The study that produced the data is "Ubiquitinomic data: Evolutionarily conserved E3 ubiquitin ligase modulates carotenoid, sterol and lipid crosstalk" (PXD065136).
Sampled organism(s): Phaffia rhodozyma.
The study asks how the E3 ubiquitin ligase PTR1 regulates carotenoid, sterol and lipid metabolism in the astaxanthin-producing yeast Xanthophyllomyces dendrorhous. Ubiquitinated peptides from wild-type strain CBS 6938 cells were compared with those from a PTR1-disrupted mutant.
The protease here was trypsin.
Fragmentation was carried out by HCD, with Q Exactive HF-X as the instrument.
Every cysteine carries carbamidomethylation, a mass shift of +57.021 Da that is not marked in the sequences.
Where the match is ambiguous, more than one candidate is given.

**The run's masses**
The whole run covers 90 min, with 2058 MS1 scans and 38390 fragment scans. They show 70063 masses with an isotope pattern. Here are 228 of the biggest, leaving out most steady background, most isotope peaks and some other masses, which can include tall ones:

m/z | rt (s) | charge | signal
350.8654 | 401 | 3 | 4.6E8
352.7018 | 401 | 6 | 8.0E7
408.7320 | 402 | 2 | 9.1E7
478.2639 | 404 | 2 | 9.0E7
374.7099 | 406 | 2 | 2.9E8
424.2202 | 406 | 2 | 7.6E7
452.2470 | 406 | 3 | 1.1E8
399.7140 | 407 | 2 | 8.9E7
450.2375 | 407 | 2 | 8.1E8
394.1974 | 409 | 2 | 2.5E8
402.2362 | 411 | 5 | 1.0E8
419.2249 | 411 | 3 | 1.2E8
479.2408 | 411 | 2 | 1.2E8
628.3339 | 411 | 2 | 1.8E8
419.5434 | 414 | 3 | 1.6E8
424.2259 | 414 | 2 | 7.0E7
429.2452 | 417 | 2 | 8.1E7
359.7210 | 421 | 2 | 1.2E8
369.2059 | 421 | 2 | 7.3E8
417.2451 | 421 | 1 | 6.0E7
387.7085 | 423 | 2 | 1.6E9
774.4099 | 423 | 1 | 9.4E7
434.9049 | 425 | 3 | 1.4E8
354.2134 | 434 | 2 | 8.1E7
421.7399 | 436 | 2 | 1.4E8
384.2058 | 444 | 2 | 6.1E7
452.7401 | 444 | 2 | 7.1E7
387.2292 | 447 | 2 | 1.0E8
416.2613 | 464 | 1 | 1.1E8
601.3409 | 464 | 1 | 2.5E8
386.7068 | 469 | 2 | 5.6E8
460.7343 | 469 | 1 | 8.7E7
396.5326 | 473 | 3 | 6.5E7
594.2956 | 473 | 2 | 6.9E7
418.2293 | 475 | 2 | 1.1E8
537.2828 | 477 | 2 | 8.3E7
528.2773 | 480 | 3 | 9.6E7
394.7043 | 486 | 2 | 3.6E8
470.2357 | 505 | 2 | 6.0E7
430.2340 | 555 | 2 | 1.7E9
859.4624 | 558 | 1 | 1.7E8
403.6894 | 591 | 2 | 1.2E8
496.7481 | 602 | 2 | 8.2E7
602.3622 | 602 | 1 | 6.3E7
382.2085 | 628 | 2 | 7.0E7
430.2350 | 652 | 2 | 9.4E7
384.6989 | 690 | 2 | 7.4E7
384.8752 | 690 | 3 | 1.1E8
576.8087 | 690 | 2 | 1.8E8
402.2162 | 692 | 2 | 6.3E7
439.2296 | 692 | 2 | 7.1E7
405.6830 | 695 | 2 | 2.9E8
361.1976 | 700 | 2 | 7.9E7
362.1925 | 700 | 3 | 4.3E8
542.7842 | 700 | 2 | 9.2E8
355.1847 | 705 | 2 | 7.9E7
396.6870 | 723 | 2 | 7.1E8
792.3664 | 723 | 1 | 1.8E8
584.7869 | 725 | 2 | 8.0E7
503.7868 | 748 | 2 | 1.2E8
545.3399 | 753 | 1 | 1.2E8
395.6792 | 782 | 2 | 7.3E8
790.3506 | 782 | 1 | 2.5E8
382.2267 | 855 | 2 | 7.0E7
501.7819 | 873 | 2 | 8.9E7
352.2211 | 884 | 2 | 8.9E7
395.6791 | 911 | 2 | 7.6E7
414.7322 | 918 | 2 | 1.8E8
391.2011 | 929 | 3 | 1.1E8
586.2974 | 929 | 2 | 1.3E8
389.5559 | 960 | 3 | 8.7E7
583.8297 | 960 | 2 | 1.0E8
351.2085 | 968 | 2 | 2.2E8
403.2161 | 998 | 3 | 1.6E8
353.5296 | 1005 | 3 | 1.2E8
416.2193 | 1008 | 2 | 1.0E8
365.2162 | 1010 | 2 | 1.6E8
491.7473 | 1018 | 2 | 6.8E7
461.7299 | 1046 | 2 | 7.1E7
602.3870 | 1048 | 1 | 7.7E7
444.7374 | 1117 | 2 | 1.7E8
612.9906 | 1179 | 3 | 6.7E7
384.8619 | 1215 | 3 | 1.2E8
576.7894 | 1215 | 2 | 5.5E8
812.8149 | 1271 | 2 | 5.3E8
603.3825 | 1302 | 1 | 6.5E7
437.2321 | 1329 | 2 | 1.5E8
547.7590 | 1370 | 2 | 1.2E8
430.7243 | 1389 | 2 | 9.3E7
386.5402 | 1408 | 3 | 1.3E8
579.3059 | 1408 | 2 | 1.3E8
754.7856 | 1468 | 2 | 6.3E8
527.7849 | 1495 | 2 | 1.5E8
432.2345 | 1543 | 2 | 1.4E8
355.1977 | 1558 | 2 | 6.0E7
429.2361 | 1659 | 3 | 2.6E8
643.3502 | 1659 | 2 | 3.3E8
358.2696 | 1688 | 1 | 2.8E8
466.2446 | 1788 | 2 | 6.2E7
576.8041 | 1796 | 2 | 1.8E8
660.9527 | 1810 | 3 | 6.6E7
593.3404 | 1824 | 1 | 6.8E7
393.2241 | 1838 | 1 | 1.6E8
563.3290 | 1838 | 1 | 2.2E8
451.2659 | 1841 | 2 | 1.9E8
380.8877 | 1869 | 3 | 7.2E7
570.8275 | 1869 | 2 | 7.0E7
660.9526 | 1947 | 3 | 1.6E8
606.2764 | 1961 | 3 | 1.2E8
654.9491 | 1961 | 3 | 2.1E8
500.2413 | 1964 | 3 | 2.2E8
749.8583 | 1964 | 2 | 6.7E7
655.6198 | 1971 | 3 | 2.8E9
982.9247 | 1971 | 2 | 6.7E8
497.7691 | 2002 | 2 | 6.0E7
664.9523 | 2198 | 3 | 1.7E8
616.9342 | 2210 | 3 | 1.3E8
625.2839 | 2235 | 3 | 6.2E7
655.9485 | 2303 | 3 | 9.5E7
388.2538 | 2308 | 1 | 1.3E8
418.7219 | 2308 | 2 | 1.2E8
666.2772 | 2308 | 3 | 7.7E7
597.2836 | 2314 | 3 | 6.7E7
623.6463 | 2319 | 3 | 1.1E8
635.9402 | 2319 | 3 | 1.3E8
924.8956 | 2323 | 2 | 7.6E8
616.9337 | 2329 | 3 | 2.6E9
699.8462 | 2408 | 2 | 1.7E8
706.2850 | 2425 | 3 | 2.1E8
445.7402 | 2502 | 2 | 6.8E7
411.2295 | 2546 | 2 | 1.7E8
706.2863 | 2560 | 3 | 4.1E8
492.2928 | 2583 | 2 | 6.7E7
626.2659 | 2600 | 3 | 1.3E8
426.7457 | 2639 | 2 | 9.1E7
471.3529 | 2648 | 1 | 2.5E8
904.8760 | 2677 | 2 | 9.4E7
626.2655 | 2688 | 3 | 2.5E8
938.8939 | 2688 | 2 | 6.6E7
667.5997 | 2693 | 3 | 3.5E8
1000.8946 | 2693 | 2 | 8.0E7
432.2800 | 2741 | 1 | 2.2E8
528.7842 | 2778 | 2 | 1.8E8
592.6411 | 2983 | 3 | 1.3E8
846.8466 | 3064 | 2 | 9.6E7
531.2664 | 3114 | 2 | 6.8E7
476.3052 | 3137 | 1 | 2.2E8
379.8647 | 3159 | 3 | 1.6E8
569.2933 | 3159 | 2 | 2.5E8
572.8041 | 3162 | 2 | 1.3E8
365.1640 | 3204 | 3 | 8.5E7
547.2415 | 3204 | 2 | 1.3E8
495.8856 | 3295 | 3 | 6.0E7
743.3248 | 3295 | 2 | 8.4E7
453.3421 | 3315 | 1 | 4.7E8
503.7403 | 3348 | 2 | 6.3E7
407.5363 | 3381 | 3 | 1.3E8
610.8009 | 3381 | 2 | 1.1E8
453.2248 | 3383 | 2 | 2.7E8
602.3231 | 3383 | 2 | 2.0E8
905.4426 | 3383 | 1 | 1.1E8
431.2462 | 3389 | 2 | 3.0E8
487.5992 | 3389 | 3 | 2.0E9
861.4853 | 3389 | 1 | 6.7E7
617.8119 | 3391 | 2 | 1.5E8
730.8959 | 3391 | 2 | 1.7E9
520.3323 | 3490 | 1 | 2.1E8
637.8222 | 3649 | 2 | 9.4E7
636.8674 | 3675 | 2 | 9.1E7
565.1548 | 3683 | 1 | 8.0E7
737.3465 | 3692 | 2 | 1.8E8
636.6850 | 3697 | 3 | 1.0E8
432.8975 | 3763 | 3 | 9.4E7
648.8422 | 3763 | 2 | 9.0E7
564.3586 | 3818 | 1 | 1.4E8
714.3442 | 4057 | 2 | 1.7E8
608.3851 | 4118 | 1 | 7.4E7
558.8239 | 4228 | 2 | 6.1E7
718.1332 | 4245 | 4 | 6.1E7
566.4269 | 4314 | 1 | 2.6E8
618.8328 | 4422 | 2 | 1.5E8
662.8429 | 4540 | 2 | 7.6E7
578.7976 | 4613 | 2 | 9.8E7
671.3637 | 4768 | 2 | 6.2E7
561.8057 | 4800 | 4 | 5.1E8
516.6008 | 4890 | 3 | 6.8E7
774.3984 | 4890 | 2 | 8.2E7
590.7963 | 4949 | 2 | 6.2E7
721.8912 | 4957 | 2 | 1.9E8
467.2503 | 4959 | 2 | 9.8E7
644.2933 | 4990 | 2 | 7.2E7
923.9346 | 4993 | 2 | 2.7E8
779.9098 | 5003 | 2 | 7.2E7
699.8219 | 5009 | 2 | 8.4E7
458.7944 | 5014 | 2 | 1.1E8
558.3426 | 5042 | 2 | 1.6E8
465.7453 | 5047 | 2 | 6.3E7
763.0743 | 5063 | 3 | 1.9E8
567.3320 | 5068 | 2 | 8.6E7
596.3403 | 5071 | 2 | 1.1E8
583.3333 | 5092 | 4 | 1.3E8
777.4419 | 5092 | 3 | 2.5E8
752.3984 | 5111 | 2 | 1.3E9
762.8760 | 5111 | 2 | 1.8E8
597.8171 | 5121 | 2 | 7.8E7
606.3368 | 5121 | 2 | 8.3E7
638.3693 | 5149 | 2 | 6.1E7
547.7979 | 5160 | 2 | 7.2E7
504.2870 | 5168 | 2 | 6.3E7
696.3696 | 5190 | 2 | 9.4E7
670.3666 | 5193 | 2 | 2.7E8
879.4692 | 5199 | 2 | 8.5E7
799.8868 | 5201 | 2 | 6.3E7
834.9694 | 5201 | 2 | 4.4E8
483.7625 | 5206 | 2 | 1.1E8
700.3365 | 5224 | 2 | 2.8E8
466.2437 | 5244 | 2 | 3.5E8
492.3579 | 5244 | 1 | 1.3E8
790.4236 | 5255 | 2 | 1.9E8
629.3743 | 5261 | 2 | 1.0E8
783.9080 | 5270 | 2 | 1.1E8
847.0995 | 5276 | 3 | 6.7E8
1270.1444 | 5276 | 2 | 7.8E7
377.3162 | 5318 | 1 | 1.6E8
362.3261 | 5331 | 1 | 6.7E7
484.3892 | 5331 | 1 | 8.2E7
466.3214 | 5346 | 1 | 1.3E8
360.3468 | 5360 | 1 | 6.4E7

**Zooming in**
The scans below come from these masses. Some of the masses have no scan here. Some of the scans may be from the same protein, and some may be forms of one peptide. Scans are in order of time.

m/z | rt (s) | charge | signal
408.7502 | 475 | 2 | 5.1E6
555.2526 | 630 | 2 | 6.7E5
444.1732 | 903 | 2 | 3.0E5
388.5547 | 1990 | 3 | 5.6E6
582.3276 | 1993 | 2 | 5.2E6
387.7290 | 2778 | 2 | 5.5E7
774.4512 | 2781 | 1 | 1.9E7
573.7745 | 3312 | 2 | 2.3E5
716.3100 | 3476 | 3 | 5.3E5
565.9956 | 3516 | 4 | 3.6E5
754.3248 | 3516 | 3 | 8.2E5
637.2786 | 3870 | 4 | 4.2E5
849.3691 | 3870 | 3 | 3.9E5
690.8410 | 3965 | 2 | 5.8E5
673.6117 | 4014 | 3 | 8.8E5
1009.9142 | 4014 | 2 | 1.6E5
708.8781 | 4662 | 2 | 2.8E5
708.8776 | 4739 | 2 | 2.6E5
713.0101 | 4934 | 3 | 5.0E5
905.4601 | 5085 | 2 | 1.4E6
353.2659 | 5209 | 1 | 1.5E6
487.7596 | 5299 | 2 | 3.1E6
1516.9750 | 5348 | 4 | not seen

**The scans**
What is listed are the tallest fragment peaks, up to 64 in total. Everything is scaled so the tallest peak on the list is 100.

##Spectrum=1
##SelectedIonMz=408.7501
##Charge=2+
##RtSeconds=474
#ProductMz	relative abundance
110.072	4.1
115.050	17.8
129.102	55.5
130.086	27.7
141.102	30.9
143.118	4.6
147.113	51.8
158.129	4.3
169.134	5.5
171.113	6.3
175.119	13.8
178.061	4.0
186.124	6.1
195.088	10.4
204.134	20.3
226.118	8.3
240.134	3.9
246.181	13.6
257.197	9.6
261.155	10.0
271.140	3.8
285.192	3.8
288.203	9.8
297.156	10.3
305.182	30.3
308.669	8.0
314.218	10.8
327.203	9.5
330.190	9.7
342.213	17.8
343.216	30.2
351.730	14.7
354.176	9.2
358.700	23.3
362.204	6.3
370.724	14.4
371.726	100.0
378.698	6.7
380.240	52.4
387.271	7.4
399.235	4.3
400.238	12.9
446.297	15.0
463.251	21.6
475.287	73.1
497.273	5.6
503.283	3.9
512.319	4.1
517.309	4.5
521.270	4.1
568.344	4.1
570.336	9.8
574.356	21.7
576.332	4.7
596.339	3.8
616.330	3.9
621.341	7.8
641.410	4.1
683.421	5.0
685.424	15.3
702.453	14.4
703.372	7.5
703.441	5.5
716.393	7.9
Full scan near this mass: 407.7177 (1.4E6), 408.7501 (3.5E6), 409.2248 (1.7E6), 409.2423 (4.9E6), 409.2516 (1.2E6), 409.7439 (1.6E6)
Assignments: y5+ (475.287), y1-H2O+ (129.102), y1+ (147.113), y3+ (305.182), y1-NH3+ (130.086), y6+ (574.356), y2+ (204.134), b2+ (342.213), p-NH3++ (400.238), a2+ (314.218), y2-H2O+ (186.124), b3+ (399.235), b4+ (512.319), b5-NH3+ (596.339)
Sequences that fit:
1) K[GG]VGITGK (very strong)
Source protein: 60s ribosomal protein l37a (A0A0F7SRP7, Phaffia rhodozyma)

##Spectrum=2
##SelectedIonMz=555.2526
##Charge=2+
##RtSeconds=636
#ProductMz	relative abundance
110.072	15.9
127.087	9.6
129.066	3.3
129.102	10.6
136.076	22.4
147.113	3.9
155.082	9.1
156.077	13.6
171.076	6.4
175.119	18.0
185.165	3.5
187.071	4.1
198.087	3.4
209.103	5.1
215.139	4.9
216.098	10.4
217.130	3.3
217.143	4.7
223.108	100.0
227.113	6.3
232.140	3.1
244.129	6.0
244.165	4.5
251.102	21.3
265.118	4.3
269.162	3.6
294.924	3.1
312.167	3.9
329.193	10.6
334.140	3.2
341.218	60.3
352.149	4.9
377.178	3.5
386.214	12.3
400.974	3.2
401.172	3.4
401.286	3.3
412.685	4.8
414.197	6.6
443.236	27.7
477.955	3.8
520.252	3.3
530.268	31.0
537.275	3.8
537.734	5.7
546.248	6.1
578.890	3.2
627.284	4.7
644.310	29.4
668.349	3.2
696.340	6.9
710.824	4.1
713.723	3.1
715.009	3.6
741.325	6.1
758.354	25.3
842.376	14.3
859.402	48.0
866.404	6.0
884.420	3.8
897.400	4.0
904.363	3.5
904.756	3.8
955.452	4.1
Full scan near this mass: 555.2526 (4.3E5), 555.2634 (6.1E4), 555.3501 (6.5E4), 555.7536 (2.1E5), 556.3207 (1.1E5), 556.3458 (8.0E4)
Assignments: a2+ (223.108), y9+ (859.402), y6+ (530.268), y7+ (644.310), y5+ (443.236), y8+ (758.354), immonium Y (136.076), b2+ (251.102), y1+ (175.119), y9-NH3+ (842.376), y4+ (386.214), y3+ (329.193), internal TN (216.098), internal GP-CO (127.087), internal GP (155.082), p-H2O++ (546.248), y8-NH3+ (741.325), b3+ (352.149), y7-NH3+ (627.284), internal YT (265.118), y3-NH3+ (312.167), internal TN-H2O (198.087), b3-H2O+ (334.140), y2+ (232.140)
Sequences that fit:
1) SYTNNSGGPGR (very strong)
Source protein: Tuberin-Rap/ran-GTPase-activating protein (A0A0F7SYF7, Phaffia rhodozyma)

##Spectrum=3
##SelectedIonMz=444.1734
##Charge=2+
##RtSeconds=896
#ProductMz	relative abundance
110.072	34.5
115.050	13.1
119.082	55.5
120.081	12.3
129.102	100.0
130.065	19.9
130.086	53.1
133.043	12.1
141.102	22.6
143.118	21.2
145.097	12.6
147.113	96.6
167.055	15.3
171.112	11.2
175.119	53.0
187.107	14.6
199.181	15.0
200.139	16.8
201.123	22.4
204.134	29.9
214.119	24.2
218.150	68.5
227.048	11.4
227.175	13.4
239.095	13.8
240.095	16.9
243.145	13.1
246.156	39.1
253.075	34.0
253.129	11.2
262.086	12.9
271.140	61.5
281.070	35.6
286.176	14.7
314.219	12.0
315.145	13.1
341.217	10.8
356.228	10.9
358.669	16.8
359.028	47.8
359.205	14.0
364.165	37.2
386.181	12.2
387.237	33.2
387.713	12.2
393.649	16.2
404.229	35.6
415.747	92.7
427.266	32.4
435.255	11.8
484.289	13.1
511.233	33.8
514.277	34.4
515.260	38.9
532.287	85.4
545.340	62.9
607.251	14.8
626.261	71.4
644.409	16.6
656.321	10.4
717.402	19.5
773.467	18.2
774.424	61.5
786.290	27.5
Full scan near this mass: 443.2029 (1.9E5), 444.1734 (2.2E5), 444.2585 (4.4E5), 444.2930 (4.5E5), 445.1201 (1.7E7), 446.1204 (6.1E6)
Assignments: y1-H2O+ (129.102), y1+ (147.113), y5+ (626.261), y1-NH3+ (130.086), y3+ (364.165), y4+ (511.233), y2+ (204.134), y6+ (786.290), y6++ (393.649), y2-NH3+ (187.107), b2+ (262.086), immonium F (120.081), immonium C(cam) (133.043)
Sequences that fit:
1) TCDFCGK (very strong)
Source protein: 60s ribosomal protein l37a (A0A0F7SRP7, Phaffia rhodozyma)

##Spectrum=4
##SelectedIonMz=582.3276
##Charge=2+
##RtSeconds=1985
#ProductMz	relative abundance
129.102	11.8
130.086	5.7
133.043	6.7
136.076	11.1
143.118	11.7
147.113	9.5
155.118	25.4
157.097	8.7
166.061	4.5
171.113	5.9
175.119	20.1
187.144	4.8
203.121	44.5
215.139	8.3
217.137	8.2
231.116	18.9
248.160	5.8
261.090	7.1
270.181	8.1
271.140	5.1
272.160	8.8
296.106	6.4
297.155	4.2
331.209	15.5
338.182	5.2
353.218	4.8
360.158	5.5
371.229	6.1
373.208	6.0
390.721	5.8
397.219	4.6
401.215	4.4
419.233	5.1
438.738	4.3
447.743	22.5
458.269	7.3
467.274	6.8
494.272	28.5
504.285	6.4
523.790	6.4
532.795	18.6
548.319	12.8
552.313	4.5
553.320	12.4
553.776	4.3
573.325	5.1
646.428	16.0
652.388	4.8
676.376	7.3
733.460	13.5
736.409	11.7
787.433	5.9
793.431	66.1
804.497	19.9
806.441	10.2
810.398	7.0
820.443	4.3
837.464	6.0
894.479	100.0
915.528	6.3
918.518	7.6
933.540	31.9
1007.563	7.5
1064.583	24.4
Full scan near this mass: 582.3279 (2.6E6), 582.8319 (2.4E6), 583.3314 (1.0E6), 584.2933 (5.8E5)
Assignments: y7+ (894.479), y6+ (793.431), y4+ (494.272), y9+ (1064.583), y7++ (447.743), y1+ (175.119), y9++ (532.795), y3+ (331.209), a2+ (129.102), internal GI-CO (143.118), y5+ (736.409), immonium Y (136.076), internal GIT (272.160), b2+ (157.097), internal IT (215.139), b3+ (270.181), y8+ (1007.563), y8++ (504.285), y9-H2O++ (523.790), b4+ (371.229), internal GI (171.113), p-H2O++ (573.325), internal IT-CO (187.144), b4-H2O+ (353.218), y6++ (397.219), internal TGK[GG] (401.215), y7-H2O++ (438.738)
Sequences that fit:
1) VGITGK[GG]YGVR (very strong)
Source protein: 60s ribosomal protein l37a (A0A0F7SRP7, Phaffia rhodozyma)

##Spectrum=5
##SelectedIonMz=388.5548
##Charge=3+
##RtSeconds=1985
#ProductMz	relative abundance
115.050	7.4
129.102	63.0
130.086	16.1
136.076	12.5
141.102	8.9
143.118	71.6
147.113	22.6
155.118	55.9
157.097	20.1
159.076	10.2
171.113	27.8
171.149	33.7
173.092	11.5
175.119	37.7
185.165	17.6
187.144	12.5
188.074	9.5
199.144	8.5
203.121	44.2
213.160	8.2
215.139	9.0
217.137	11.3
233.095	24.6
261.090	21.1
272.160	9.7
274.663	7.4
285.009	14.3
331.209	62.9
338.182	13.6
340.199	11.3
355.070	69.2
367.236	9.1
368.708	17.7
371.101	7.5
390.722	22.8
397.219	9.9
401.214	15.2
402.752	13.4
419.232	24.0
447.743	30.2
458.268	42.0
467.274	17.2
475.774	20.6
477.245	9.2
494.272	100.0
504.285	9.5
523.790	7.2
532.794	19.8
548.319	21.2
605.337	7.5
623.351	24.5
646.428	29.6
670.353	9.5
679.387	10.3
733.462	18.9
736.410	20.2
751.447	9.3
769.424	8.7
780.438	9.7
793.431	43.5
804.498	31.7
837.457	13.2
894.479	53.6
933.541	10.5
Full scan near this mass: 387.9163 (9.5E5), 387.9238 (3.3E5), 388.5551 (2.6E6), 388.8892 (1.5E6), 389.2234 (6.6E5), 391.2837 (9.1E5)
The same neutral mass as scan 4, at another charge and at about the same time. Recurring here: scan 4's y4+, y5+, y6+, y6++, y7+, y7++, y8++ and y9++.
Assignments: y4+ (494.272), a2+ (129.102), y3+ (331.209), y7+ (894.479), y6+ (793.431), y1+ (175.119), y7++ (447.743), y5+ (736.410), b2+ (157.097), y9++ (532.794), y5++ (368.708), internal TGK[GG] (401.214), immonium Y (136.076), y6++ (397.219), internal GIT (272.160), y8++ (504.285), y4-NH3+ (477.245), y9-H2O++ (523.790)
Sequences that fit:
1) VGITGK[GG]YGVR (very strong)
Source protein: 60s ribosomal protein l37a (A0A0F7SRP7, Phaffia rhodozyma)

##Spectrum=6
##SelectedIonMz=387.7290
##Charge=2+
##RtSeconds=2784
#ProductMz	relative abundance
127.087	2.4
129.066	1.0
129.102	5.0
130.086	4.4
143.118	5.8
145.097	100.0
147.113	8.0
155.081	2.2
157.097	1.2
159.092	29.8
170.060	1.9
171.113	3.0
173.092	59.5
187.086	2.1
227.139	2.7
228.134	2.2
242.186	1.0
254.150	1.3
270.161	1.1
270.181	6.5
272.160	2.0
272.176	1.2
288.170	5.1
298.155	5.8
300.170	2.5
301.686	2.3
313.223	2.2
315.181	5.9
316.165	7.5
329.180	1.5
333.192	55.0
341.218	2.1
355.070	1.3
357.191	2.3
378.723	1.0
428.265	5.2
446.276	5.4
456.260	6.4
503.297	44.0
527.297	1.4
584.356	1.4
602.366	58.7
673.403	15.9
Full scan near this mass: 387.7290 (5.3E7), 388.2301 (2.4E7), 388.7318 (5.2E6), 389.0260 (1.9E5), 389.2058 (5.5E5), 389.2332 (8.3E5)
Assignments: a2+ (145.097), b2+ (173.092), y5+ (602.366), y2+ (333.192), y4+ (503.297), immonium W (159.092), y6+ (673.403), y1+ (147.113), y2-NH3+ (316.165), internal VGI (270.181), internal VGIW (456.260), y2-H2O+ (315.181), internal AV-CO (143.118), y3+ (446.276), y3-H2O+ (428.265), y1-H2O+ (129.102), y1-NH3+ (130.086), internal AV (171.113), internal IW (300.170), internal GIW (357.191), y5++ (301.686), internal AVG (228.134), b2-H2O+ (155.081), internal AVGI (341.218), b3+ (272.160), b4+ (329.180), b3-H2O+ (254.150), internal VG (157.097), internal IW-CO (272.176), p-H2O++ (378.723)
Sequences that fit:
1) TAVGIWK (very strong)
Source protein: 60s ribosomal protein l37a (A0A0F7SRP7, Phaffia rhodozyma)

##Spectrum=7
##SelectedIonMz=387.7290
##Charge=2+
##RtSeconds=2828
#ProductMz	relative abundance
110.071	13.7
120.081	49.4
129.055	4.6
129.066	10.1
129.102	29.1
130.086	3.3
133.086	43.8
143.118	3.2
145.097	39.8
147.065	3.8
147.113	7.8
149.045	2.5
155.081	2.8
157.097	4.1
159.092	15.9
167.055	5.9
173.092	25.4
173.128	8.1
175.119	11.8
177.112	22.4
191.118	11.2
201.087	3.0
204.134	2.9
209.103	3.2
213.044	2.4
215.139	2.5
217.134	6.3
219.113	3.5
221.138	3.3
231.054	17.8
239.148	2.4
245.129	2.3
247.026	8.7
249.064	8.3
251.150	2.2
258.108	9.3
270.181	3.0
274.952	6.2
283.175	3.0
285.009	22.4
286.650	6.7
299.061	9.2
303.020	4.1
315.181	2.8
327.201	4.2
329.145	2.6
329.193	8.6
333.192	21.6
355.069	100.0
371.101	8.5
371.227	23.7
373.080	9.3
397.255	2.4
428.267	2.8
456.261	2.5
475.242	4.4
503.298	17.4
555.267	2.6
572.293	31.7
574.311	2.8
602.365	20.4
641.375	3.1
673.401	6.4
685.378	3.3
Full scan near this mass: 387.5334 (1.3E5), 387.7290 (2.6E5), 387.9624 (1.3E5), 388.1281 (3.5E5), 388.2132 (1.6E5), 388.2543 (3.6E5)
The same precursor as scan 6. Shared peaks include that scan's b2+, y1+, y2+, y4+, y5+ and y6+.
Assignments: a2+ (145.097), y1-H2O+ (129.102), b2+ (173.092), y2+ (333.192), y5+ (602.365), y4+ (503.298), immonium W (159.092), y1+ (147.113), y6+ (673.401), y1-NH3+ (130.086), internal VGI (270.181), b2-H2O+ (155.081), y2-H2O+ (315.181), y3-H2O+ (428.267), internal VGIW (456.261)
Sequences that fit:
1) TAVGIWK (very strong)
Source protein: 60s ribosomal protein l37a (A0A0F7SRP7, Phaffia rhodozyma)

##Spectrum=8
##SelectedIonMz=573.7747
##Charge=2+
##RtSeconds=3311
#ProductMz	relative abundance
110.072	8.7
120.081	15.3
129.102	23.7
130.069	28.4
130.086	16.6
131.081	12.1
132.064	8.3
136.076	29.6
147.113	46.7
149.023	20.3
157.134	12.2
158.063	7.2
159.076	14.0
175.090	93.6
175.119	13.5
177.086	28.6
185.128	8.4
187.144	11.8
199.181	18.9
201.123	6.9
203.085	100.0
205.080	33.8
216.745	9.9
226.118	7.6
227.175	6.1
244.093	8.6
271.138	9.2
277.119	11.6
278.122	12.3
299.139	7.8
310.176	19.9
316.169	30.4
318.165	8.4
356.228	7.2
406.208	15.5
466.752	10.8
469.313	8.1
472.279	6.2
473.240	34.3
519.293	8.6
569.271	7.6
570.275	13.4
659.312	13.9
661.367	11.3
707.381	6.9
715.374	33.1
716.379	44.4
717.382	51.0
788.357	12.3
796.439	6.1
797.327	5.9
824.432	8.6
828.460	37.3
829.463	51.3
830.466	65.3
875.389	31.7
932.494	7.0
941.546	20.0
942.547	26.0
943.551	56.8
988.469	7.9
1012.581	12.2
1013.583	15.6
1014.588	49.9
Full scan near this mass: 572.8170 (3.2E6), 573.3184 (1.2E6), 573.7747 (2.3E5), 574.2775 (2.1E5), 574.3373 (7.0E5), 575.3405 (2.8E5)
Assignments: y7+ (875.389), immonium Y (136.076), b2+ (159.076), y5+ (659.312), y1+ (175.119), y6+ (788.357), a2+ (131.081), y8+ (988.469)
Sequences that fit:
1) SALSEAYSYR (strong)
Source protein: Tuberin-Rap/ran-GTPase-activating protein (A0A0F7SYF7, Phaffia rhodozyma)

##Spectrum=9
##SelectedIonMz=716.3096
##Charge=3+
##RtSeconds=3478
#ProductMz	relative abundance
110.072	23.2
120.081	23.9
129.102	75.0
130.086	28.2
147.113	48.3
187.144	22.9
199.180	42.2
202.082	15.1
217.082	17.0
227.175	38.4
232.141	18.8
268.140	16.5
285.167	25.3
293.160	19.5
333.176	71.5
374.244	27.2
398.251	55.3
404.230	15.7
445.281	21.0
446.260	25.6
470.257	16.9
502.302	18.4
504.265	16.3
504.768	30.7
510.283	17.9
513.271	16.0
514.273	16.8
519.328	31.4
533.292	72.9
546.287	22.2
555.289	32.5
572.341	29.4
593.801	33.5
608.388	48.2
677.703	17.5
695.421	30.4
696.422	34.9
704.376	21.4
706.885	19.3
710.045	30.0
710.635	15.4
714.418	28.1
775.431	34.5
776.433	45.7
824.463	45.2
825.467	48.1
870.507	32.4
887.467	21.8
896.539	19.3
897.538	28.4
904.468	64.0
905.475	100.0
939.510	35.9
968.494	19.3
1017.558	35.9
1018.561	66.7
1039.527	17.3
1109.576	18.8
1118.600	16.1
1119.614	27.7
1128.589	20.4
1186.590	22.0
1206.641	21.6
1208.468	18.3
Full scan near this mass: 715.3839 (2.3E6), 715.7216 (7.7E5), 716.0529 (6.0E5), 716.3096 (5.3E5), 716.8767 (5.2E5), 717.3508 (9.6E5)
Assignments: y1-H2O+ (129.102), y1+ (147.113), y1-NH3+ (130.086), immonium F (120.081), immonium H (110.072), y10+ (1208.468), p-NH3+++ (710.635)
Sequences that fit:
1) KMEVWQHGTYTCDFCGK (weak)
Source protein: 60s ribosomal protein l37a (A0A0F7SRP7, Phaffia rhodozyma), if the peptide is right

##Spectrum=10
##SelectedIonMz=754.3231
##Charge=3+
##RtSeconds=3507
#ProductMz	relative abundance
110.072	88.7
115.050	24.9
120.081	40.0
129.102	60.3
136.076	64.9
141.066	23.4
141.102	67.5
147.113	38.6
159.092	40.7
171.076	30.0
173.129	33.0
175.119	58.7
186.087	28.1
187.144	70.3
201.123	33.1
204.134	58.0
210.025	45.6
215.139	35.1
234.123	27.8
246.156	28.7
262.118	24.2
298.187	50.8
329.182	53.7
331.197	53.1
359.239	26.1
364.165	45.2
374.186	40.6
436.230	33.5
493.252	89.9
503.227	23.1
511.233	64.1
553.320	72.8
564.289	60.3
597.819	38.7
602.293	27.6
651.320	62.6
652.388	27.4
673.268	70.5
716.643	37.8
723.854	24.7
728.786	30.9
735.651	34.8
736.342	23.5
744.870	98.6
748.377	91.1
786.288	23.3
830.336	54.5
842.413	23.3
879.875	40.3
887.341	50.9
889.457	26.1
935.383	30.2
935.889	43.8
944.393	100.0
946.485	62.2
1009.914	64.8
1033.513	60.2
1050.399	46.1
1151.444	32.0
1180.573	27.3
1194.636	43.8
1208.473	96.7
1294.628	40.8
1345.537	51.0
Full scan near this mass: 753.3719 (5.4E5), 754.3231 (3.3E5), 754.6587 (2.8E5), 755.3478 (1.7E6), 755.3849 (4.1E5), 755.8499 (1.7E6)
Relative to scan 3, the neutral mass is about 1373.62 Da heavier. Shared peaks include scan 3's y1+, y2+, y3+, y4+ and y6+.
Assignments: y15++ (944.393), y10+ (1208.473), immonium H (110.072), y11++ (673.268), immonium Y (136.076), y16++ (1009.914), y4+ (511.233), y1-H2O+ (129.102), y2+ (204.134), y13++ (830.336), y11+ (1345.537), y7+ (887.341), y8+ (1050.399), y3+ (364.165), y15-NH3++ (935.889), immonium W (159.092), b2+ (374.186), y14++ (879.875), immonium F (120.081), y1+ (147.113), y9+ (1151.444), y12-NH3++ (728.786), y15-H2O++ (935.383), b4+ (602.293), y6+ (786.288), b3+ (503.227)
Sequences that fit:
1) K[GG]MEVWQHGTYTCDFCGK (very strong)
Source protein: 60s ribosomal protein l37a (A0A0F7SRP7, Phaffia rhodozyma)

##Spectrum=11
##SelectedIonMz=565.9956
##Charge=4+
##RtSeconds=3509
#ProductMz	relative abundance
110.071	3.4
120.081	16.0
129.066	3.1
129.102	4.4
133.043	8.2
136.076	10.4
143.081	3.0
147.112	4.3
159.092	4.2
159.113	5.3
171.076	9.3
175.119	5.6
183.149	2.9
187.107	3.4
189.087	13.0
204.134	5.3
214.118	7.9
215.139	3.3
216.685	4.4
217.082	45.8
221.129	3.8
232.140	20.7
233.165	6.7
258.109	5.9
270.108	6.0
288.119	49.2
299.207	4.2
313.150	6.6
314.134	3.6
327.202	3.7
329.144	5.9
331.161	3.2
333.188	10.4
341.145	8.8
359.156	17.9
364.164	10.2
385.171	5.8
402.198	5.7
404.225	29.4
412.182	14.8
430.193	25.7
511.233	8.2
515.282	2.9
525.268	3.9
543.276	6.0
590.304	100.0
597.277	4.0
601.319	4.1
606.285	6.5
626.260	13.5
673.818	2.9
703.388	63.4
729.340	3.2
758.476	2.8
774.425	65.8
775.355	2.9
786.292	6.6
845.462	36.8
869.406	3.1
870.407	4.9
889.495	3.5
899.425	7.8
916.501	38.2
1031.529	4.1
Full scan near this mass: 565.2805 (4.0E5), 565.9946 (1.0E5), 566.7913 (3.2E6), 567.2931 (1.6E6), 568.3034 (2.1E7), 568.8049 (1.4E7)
The same neutral mass as scan 10, at another charge and at about the same time. Recurring here: scan 10's y1+, y2+, y3+, y4+ and y6+.
Assignments: immonium F (120.081), y5+ (626.260), immonium Y (136.076), y3+ (364.164), immonium C(cam) (133.043), y4+ (511.233), y6+ (786.292), b9++ (606.285), y2+ (204.134), y1-H2O+ (129.102), y1+ (147.112), immonium W (159.092), b9-H2O++ (597.277), immonium H (110.071), y2-NH3+ (187.107), b11-H2O++ (729.340)
Sequences that fit:
1) K[GG]MEVWQHGTYTCDFCGK (strong)
Source protein: 60s ribosomal protein l37a (A0A0F7SRP7, Phaffia rhodozyma)
Likely interfering peptide: TDAAAIWATGR, charge 2, m/z 566.79; its peaks: y1+ (175.119), b2+ (217.082), y2+ (232.140), b3+ (288.119), y3+ (333.188), b4+ (359.156), y4+ (404.225), b5+ (430.193), b6+ (543.276), y5+ (590.304), y6+ (703.388), y7+ (774.425), y8+ (845.462), y9+ (916.501), y10+ (1031.529)

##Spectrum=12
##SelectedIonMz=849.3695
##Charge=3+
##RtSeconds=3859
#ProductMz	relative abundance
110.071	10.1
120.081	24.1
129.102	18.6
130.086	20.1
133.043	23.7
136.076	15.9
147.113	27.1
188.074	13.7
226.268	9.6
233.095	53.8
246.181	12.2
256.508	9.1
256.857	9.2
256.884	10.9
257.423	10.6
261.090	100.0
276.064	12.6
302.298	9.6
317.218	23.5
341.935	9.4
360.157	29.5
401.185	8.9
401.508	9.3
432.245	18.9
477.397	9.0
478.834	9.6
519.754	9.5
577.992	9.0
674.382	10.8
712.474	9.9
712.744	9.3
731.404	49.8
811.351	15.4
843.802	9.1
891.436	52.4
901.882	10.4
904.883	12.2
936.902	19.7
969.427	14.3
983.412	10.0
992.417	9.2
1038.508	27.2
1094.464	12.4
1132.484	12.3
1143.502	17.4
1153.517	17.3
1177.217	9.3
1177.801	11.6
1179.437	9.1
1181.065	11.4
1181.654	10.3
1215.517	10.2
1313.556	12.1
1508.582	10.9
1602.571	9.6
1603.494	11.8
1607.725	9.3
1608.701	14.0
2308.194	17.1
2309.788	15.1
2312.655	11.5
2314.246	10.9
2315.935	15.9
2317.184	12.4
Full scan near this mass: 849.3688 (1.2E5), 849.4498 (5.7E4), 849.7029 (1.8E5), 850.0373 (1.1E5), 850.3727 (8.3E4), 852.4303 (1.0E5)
Assignments: b2+ (261.090), a2+ (233.095), y7+ (891.436), y6+ (731.404), b3+ (360.157), y8+ (1038.508), y1+ (147.113), immonium F (120.081), immonium C(cam) (133.043), y3+ (317.218), y1-NH3+ (130.086), y15++ (936.902), y4+ (432.245), y1-H2O+ (129.102), y18++ (1143.502), y9+ (1153.517), immonium Y (136.076), b6+ (811.351), b8+ (969.427), internal CD (276.064), b9+ (1132.484), y2+ (246.181), y10+ (1313.556), b12+ (1508.582), y5+ (674.382), b10-H2O+ (1215.517), immonium H (110.071), y8++ (519.754), y16-NH3++ (992.417)
Sequences that fit:
1) MEVWQHGTYTCDFCGK[GG]DAVK (very strong)
Source protein: 60s ribosomal protein l37a (A0A0F7SRP7, Phaffia rhodozyma)

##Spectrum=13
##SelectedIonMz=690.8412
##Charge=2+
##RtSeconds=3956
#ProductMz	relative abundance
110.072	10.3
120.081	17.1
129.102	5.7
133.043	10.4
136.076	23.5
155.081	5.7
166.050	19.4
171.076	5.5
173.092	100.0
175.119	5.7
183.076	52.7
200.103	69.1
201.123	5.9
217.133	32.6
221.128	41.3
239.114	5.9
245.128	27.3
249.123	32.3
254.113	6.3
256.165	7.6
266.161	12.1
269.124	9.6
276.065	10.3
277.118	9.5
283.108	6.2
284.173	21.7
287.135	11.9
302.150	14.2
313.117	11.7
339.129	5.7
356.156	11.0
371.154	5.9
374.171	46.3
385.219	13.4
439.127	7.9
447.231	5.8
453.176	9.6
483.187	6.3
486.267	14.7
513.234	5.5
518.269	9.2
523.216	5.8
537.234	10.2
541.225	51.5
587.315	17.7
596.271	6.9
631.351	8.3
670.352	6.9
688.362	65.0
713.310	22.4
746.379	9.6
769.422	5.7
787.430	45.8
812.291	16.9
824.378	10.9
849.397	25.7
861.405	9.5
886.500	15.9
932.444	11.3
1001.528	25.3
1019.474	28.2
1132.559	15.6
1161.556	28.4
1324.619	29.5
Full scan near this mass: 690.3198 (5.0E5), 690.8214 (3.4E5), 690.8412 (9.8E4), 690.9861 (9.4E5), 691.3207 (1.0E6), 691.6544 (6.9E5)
Assignments: a2+ (221.128), b2+ (249.123), y10+ (1019.474), immonium F (120.081), y11+ (1132.559), y9+ (932.444), y7+ (746.379), y8+ (861.405), y5+ (518.269), y6+ (631.351), y4+ (447.231), y1+ (175.119)
Sequences that fit:
1) TFLSADDIASANR (very strong)
Source protein: Tuberin-Rap/ran-GTPase-activating protein (A0A0F7SYF7, Phaffia rhodozyma)

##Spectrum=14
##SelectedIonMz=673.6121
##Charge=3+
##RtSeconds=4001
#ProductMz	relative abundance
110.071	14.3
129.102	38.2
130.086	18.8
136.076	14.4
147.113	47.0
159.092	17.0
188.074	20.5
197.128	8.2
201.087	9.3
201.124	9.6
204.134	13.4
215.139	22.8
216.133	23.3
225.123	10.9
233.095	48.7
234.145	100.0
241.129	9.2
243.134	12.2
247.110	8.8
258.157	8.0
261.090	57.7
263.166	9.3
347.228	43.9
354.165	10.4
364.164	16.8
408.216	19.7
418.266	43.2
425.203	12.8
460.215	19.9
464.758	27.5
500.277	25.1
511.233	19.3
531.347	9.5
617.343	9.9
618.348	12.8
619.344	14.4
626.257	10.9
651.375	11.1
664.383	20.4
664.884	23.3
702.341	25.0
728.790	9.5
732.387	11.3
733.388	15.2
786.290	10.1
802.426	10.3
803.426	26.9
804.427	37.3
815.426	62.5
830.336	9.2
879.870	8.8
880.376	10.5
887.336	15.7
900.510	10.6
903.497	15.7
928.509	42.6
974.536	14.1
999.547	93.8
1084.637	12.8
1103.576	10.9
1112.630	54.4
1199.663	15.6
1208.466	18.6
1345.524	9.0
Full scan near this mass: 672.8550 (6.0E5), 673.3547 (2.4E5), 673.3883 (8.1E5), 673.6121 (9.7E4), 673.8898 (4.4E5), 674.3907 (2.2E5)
Relative to scan 3, this peptide measures about 1131.48 Da heavier. The peaks in common include that scan's y1+, y2+, y3+, y4+, y5+ and y6+.
Assignments: b2+ (261.090), a2+ (233.095), y1+ (147.113), y1-H2O+ (129.102), y4+ (511.233), y1-NH3+ (130.086), y10+ (1208.466), immonium W (159.092), y3+ (364.164), y7+ (887.336), immonium Y (136.076), immonium H (110.071), y2+ (204.134), y5+ (626.257), y14++ 13C (880.376), y6+ (786.290), y12-NH3++ (728.790), y13++ (830.336), y11+ (1345.524), y14++ (879.870)
Sequences that fit:
1) MEVWQHGTYTCDFCGK (very strong)
Source protein: 60s ribosomal protein l37a (A0A0F7SRP7, Phaffia rhodozyma)
Likely interfering peptide: TRSDIELIALSK, charge 2, m/z 673.39; its peaks: y2+ (234.145), b2+ (258.157), y3+ (347.228), y4+ (418.266), b4+ (460.215), y5+ (531.347), b6+ (702.341), b7+ (815.426), b8+ (928.509), b9+ (999.547), b10+ (1112.630), b11+ (1199.663)

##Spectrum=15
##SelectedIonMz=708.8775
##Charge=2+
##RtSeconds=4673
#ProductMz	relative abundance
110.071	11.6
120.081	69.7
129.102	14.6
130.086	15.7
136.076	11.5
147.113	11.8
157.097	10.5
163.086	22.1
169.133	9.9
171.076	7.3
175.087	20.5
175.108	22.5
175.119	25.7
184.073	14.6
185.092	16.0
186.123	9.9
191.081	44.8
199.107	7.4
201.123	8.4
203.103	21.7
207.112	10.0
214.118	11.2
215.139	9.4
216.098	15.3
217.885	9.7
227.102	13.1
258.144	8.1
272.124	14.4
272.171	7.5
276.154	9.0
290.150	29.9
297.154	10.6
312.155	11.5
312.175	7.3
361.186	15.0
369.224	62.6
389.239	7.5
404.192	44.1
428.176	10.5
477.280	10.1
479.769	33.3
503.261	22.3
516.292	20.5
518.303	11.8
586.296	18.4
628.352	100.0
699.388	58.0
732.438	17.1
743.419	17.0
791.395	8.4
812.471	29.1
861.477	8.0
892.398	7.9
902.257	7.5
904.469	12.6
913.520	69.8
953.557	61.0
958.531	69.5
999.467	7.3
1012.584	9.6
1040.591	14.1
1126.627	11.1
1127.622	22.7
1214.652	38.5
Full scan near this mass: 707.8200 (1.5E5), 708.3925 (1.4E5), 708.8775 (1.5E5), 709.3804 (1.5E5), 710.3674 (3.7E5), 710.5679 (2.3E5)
Assignments: immonium F (120.081), y3+ (369.224), y8+ (953.557), y11+ (1214.652), y1+ (175.119), y10+ (1127.622), a2+ (175.108), b2+ (203.103), y4+ (516.292), y6+ (743.419), b2-H2O+ (185.092), b3-H2O+ (272.124), y9+ (1040.591), y8++ (477.280), y2+ (272.171)
Sequences that fit:
1) TTSSSPINLFPPR (very strong)
Source protein: Tuberin-Rap/ran-GTPase-activating protein (A0A0F7SYF7, Phaffia rhodozyma)

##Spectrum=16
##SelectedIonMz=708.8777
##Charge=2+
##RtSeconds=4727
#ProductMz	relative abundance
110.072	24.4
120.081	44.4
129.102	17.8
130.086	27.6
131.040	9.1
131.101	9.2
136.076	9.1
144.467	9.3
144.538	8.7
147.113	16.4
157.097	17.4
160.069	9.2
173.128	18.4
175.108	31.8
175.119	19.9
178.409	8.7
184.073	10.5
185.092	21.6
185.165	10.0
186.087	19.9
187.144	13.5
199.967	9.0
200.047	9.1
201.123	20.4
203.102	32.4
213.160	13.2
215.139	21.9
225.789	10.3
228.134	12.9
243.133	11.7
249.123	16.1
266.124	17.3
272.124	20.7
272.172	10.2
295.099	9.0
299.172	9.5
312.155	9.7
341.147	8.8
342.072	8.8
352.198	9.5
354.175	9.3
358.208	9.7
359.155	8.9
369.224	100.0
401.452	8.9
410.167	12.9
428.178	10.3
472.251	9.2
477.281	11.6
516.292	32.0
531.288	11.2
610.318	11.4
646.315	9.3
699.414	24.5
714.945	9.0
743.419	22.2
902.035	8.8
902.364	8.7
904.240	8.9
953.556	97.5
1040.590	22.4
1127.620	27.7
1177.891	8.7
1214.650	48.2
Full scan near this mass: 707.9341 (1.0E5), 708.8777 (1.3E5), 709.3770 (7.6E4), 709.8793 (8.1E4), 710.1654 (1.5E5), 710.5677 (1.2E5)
The same precursor as scan 15. Shared peaks include that scan's y3+, y4+, y6+, y8+, y8++, y9+, y10+ and y11+.
Assignments: y3+ (369.224), y8+ (953.556), y11+ (1214.650), immonium F (120.081), b2+ (203.102), y4+ (516.292), a2+ (175.108), y10+ (1127.620), y9+ (1040.590), y6+ (743.419), b2-H2O+ (185.092), b3-H2O+ (272.124), y1+ (175.119), internal IN (228.134), y8++ (477.281), y2+ (272.172), y3-NH3+ (352.198), internal NLFP (472.251), b4-H2O+ (359.155)
Sequences that fit:
1) TTSSSPINLFPPR (very strong)
Source protein: Tuberin-Rap/ran-GTPase-activating protein (A0A0F7SYF7, Phaffia rhodozyma)

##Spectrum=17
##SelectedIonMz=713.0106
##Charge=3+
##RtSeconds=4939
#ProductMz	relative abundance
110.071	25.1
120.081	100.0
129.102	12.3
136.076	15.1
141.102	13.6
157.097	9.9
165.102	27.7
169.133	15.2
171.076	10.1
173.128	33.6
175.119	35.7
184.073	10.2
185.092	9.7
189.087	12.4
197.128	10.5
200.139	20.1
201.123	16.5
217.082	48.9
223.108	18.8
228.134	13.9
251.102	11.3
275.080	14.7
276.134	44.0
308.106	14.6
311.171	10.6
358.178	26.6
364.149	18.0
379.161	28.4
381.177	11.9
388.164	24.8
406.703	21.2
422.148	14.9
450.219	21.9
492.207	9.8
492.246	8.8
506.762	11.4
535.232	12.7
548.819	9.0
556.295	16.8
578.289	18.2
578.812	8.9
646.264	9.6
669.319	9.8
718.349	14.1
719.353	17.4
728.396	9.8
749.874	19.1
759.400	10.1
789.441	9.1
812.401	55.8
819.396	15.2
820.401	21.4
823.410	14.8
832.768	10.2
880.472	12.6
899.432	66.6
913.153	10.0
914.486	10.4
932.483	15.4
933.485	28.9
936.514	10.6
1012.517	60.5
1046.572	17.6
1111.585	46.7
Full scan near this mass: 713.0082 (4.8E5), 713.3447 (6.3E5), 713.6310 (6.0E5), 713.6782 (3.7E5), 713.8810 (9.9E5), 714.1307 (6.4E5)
Assignments: immonium F (120.081), y9+ (899.432), y10+ (1012.517), y8+ (812.401), b2+ (217.082), y11+ (1111.585), internal FQ (276.134), y1+ (175.119), internal IS-CO (173.128), y7++ (358.178), immonium H (110.071), internal CNI (388.164), y9++ (450.219), y8++ (406.703), internal NI-CO (200.139), y14++ (749.874), y6+ (578.289), b3+ (364.149), y11++ (556.295), internal IS (201.123), internal FCN (422.148), y15++ (823.410), internal CN (275.080), internal FC (308.106), internal NI (228.134), internal FCNI (535.232), a2+ (189.087), y10++ (506.762), internal SP-CO (157.097), b4+ (492.207), internal SP (185.092)
Sequences that fit:
1) TDFQFCNIVISPHSAGTSR (very strong)
Source protein: Tuberin-Rap/ran-GTPase-activating protein (A0A0F7SYF7, Phaffia rhodozyma)

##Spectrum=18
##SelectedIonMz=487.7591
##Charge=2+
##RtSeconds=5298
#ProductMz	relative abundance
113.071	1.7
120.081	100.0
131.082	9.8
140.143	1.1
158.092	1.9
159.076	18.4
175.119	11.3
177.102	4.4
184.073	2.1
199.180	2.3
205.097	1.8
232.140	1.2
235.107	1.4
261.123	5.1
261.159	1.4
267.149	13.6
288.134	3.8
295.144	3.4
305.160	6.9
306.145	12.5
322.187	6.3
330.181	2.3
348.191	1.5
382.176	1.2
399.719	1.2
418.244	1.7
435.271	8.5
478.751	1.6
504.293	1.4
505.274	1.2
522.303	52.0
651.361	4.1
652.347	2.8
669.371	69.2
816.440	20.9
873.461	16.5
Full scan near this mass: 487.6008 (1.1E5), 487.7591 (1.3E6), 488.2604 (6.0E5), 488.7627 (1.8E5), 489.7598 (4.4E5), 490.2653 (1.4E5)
Assignments: immonium F (120.081), y5+ (669.371), y4+ (522.303), y6+ (816.440), b2+ (159.076), y7+ (873.461), internal FF-CO (267.149), b3+ (306.145), y1+ (175.119), a2+ (131.082), y3+ (435.271), y2-NH3+ (305.160), y2+ (322.187), internal GF-CO (177.102), y5-H2O+ (651.361), b3-H2O+ (288.134), internal FF (295.144), y5-NH3+ (652.347), internal FSL-H2O (330.181), y1-NH3+ (158.092), internal GF (205.097), y3-NH3+ (418.244), p-H2O++ (478.751), internal FSL (348.191), internal LF (261.159), y4-H2O+ (504.293), internal FS (235.107), y4-NH3+ (505.274), y6-H2O++ (399.719), internal FFS (382.176)
Sequences that fit:
1) TGFFSLFR (very strong)
Source protein: Tuberin-Rap/ran-GTPase-activating protein (A0A0F7SYF7, Phaffia rhodozyma)

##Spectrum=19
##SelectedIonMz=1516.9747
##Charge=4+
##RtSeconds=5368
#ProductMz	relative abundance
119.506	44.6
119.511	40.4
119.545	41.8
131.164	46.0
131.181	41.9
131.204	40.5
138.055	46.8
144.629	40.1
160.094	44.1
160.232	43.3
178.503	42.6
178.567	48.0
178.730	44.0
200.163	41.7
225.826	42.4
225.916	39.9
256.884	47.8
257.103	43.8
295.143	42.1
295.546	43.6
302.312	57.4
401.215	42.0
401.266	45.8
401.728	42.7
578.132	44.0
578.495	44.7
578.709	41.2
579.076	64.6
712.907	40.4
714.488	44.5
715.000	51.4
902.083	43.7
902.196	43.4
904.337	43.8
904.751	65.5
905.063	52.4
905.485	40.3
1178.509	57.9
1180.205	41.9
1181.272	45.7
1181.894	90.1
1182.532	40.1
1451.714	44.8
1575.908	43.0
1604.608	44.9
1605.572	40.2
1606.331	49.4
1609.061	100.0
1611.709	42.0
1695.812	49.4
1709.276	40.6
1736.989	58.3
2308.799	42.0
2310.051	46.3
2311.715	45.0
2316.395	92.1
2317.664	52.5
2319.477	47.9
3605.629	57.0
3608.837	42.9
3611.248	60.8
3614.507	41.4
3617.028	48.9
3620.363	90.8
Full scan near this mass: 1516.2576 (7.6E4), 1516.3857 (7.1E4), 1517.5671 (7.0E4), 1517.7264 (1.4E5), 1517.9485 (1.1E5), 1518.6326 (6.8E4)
Assignments: nothing assigned
Sequences that fit: no peptide assigned

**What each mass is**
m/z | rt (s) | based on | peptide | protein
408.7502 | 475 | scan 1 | K[GG]VGITGK | 60s ribosomal protein l37a (A0A0F7SRP7)
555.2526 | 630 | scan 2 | SYTNNSGGPGR | Tuberin-Rap/ran-GTPase-activating protein (A0A0F7SYF7)
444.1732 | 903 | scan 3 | TCDFCGK | 60s ribosomal protein l37a (A0A0F7SRP7)
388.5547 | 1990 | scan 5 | VGITGK[GG]YGVR | 60s ribosomal protein l37a (A0A0F7SRP7)
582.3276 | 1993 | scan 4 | VGITGK[GG]YGVR | 60s ribosomal protein l37a (A0A0F7SRP7)
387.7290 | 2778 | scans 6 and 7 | TAVGIWK | 60s ribosomal protein l37a (A0A0F7SRP7)
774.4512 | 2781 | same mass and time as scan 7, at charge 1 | TAVGIWK | 60s ribosomal protein l37a (A0A0F7SRP7)
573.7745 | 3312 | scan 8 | SALSEAYSYR | Tuberin-Rap/ran-GTPase-activating protein (A0A0F7SYF7)
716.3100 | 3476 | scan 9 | KMEVWQHGTYTCDFCGK (uncertain) | 60s ribosomal protein l37a (A0A0F7SRP7), if the peptide is right
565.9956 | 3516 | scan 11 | K[GG]MEVWQHGTYTCDFCGK | 60s ribosomal protein l37a (A0A0F7SRP7)
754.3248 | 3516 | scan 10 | K[GG]MEVWQHGTYTCDFCGK | 60s ribosomal protein l37a (A0A0F7SRP7)
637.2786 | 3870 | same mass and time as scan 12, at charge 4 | MEVWQHGTYTCDFCGK[GG]DAVK | 60s ribosomal protein l37a (A0A0F7SRP7)
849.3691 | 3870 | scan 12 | MEVWQHGTYTCDFCGK[GG]DAVK | 60s ribosomal protein l37a (A0A0F7SRP7)
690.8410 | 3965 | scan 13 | TFLSADDIASANR | Tuberin-Rap/ran-GTPase-activating protein (A0A0F7SYF7)
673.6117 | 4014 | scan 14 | MEVWQHGTYTCDFCGK | 60s ribosomal protein l37a (A0A0F7SRP7)
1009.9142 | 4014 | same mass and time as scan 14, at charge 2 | MEVWQHGTYTCDFCGK | 60s ribosomal protein l37a (A0A0F7SRP7)
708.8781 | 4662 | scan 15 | TTSSSPINLFPPR | Tuberin-Rap/ran-GTPase-activating protein (A0A0F7SYF7)
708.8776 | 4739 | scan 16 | TTSSSPINLFPPR | Tuberin-Rap/ran-GTPase-activating protein (A0A0F7SYF7)
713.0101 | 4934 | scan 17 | TDFQFCNIVISPHSAGTSR | Tuberin-Rap/ran-GTPase-activating protein (A0A0F7SYF7)
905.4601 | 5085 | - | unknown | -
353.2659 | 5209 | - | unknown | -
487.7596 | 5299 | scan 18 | TGFFSLFR | Tuberin-Rap/ran-GTPase-activating protein (A0A0F7SYF7)
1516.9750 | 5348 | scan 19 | unknown | -

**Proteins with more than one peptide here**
- Scans 1, 3, 4, 5, 6, 7, 10, 11, 12 and 14: 7 peptides of 60s ribosomal protein l37a (A0A0F7SRP7, Phaffia rhodozyma). These scans cover residues 7-17, 28-48 and 50-56 of its 92 residues. Scan 9 may belong here too.
- Scans 2, 8, 13, 15, 16, 17 and 18: 6 peptides of Tuberin-Rap/ran-GTPase-activating protein (A0A0F7SYF7, Phaffia rhodozyma). These scans cover residues 84-91, 164-176, 576-588, 660-670, 850-859 and 2157-2175 of its 2288 residues.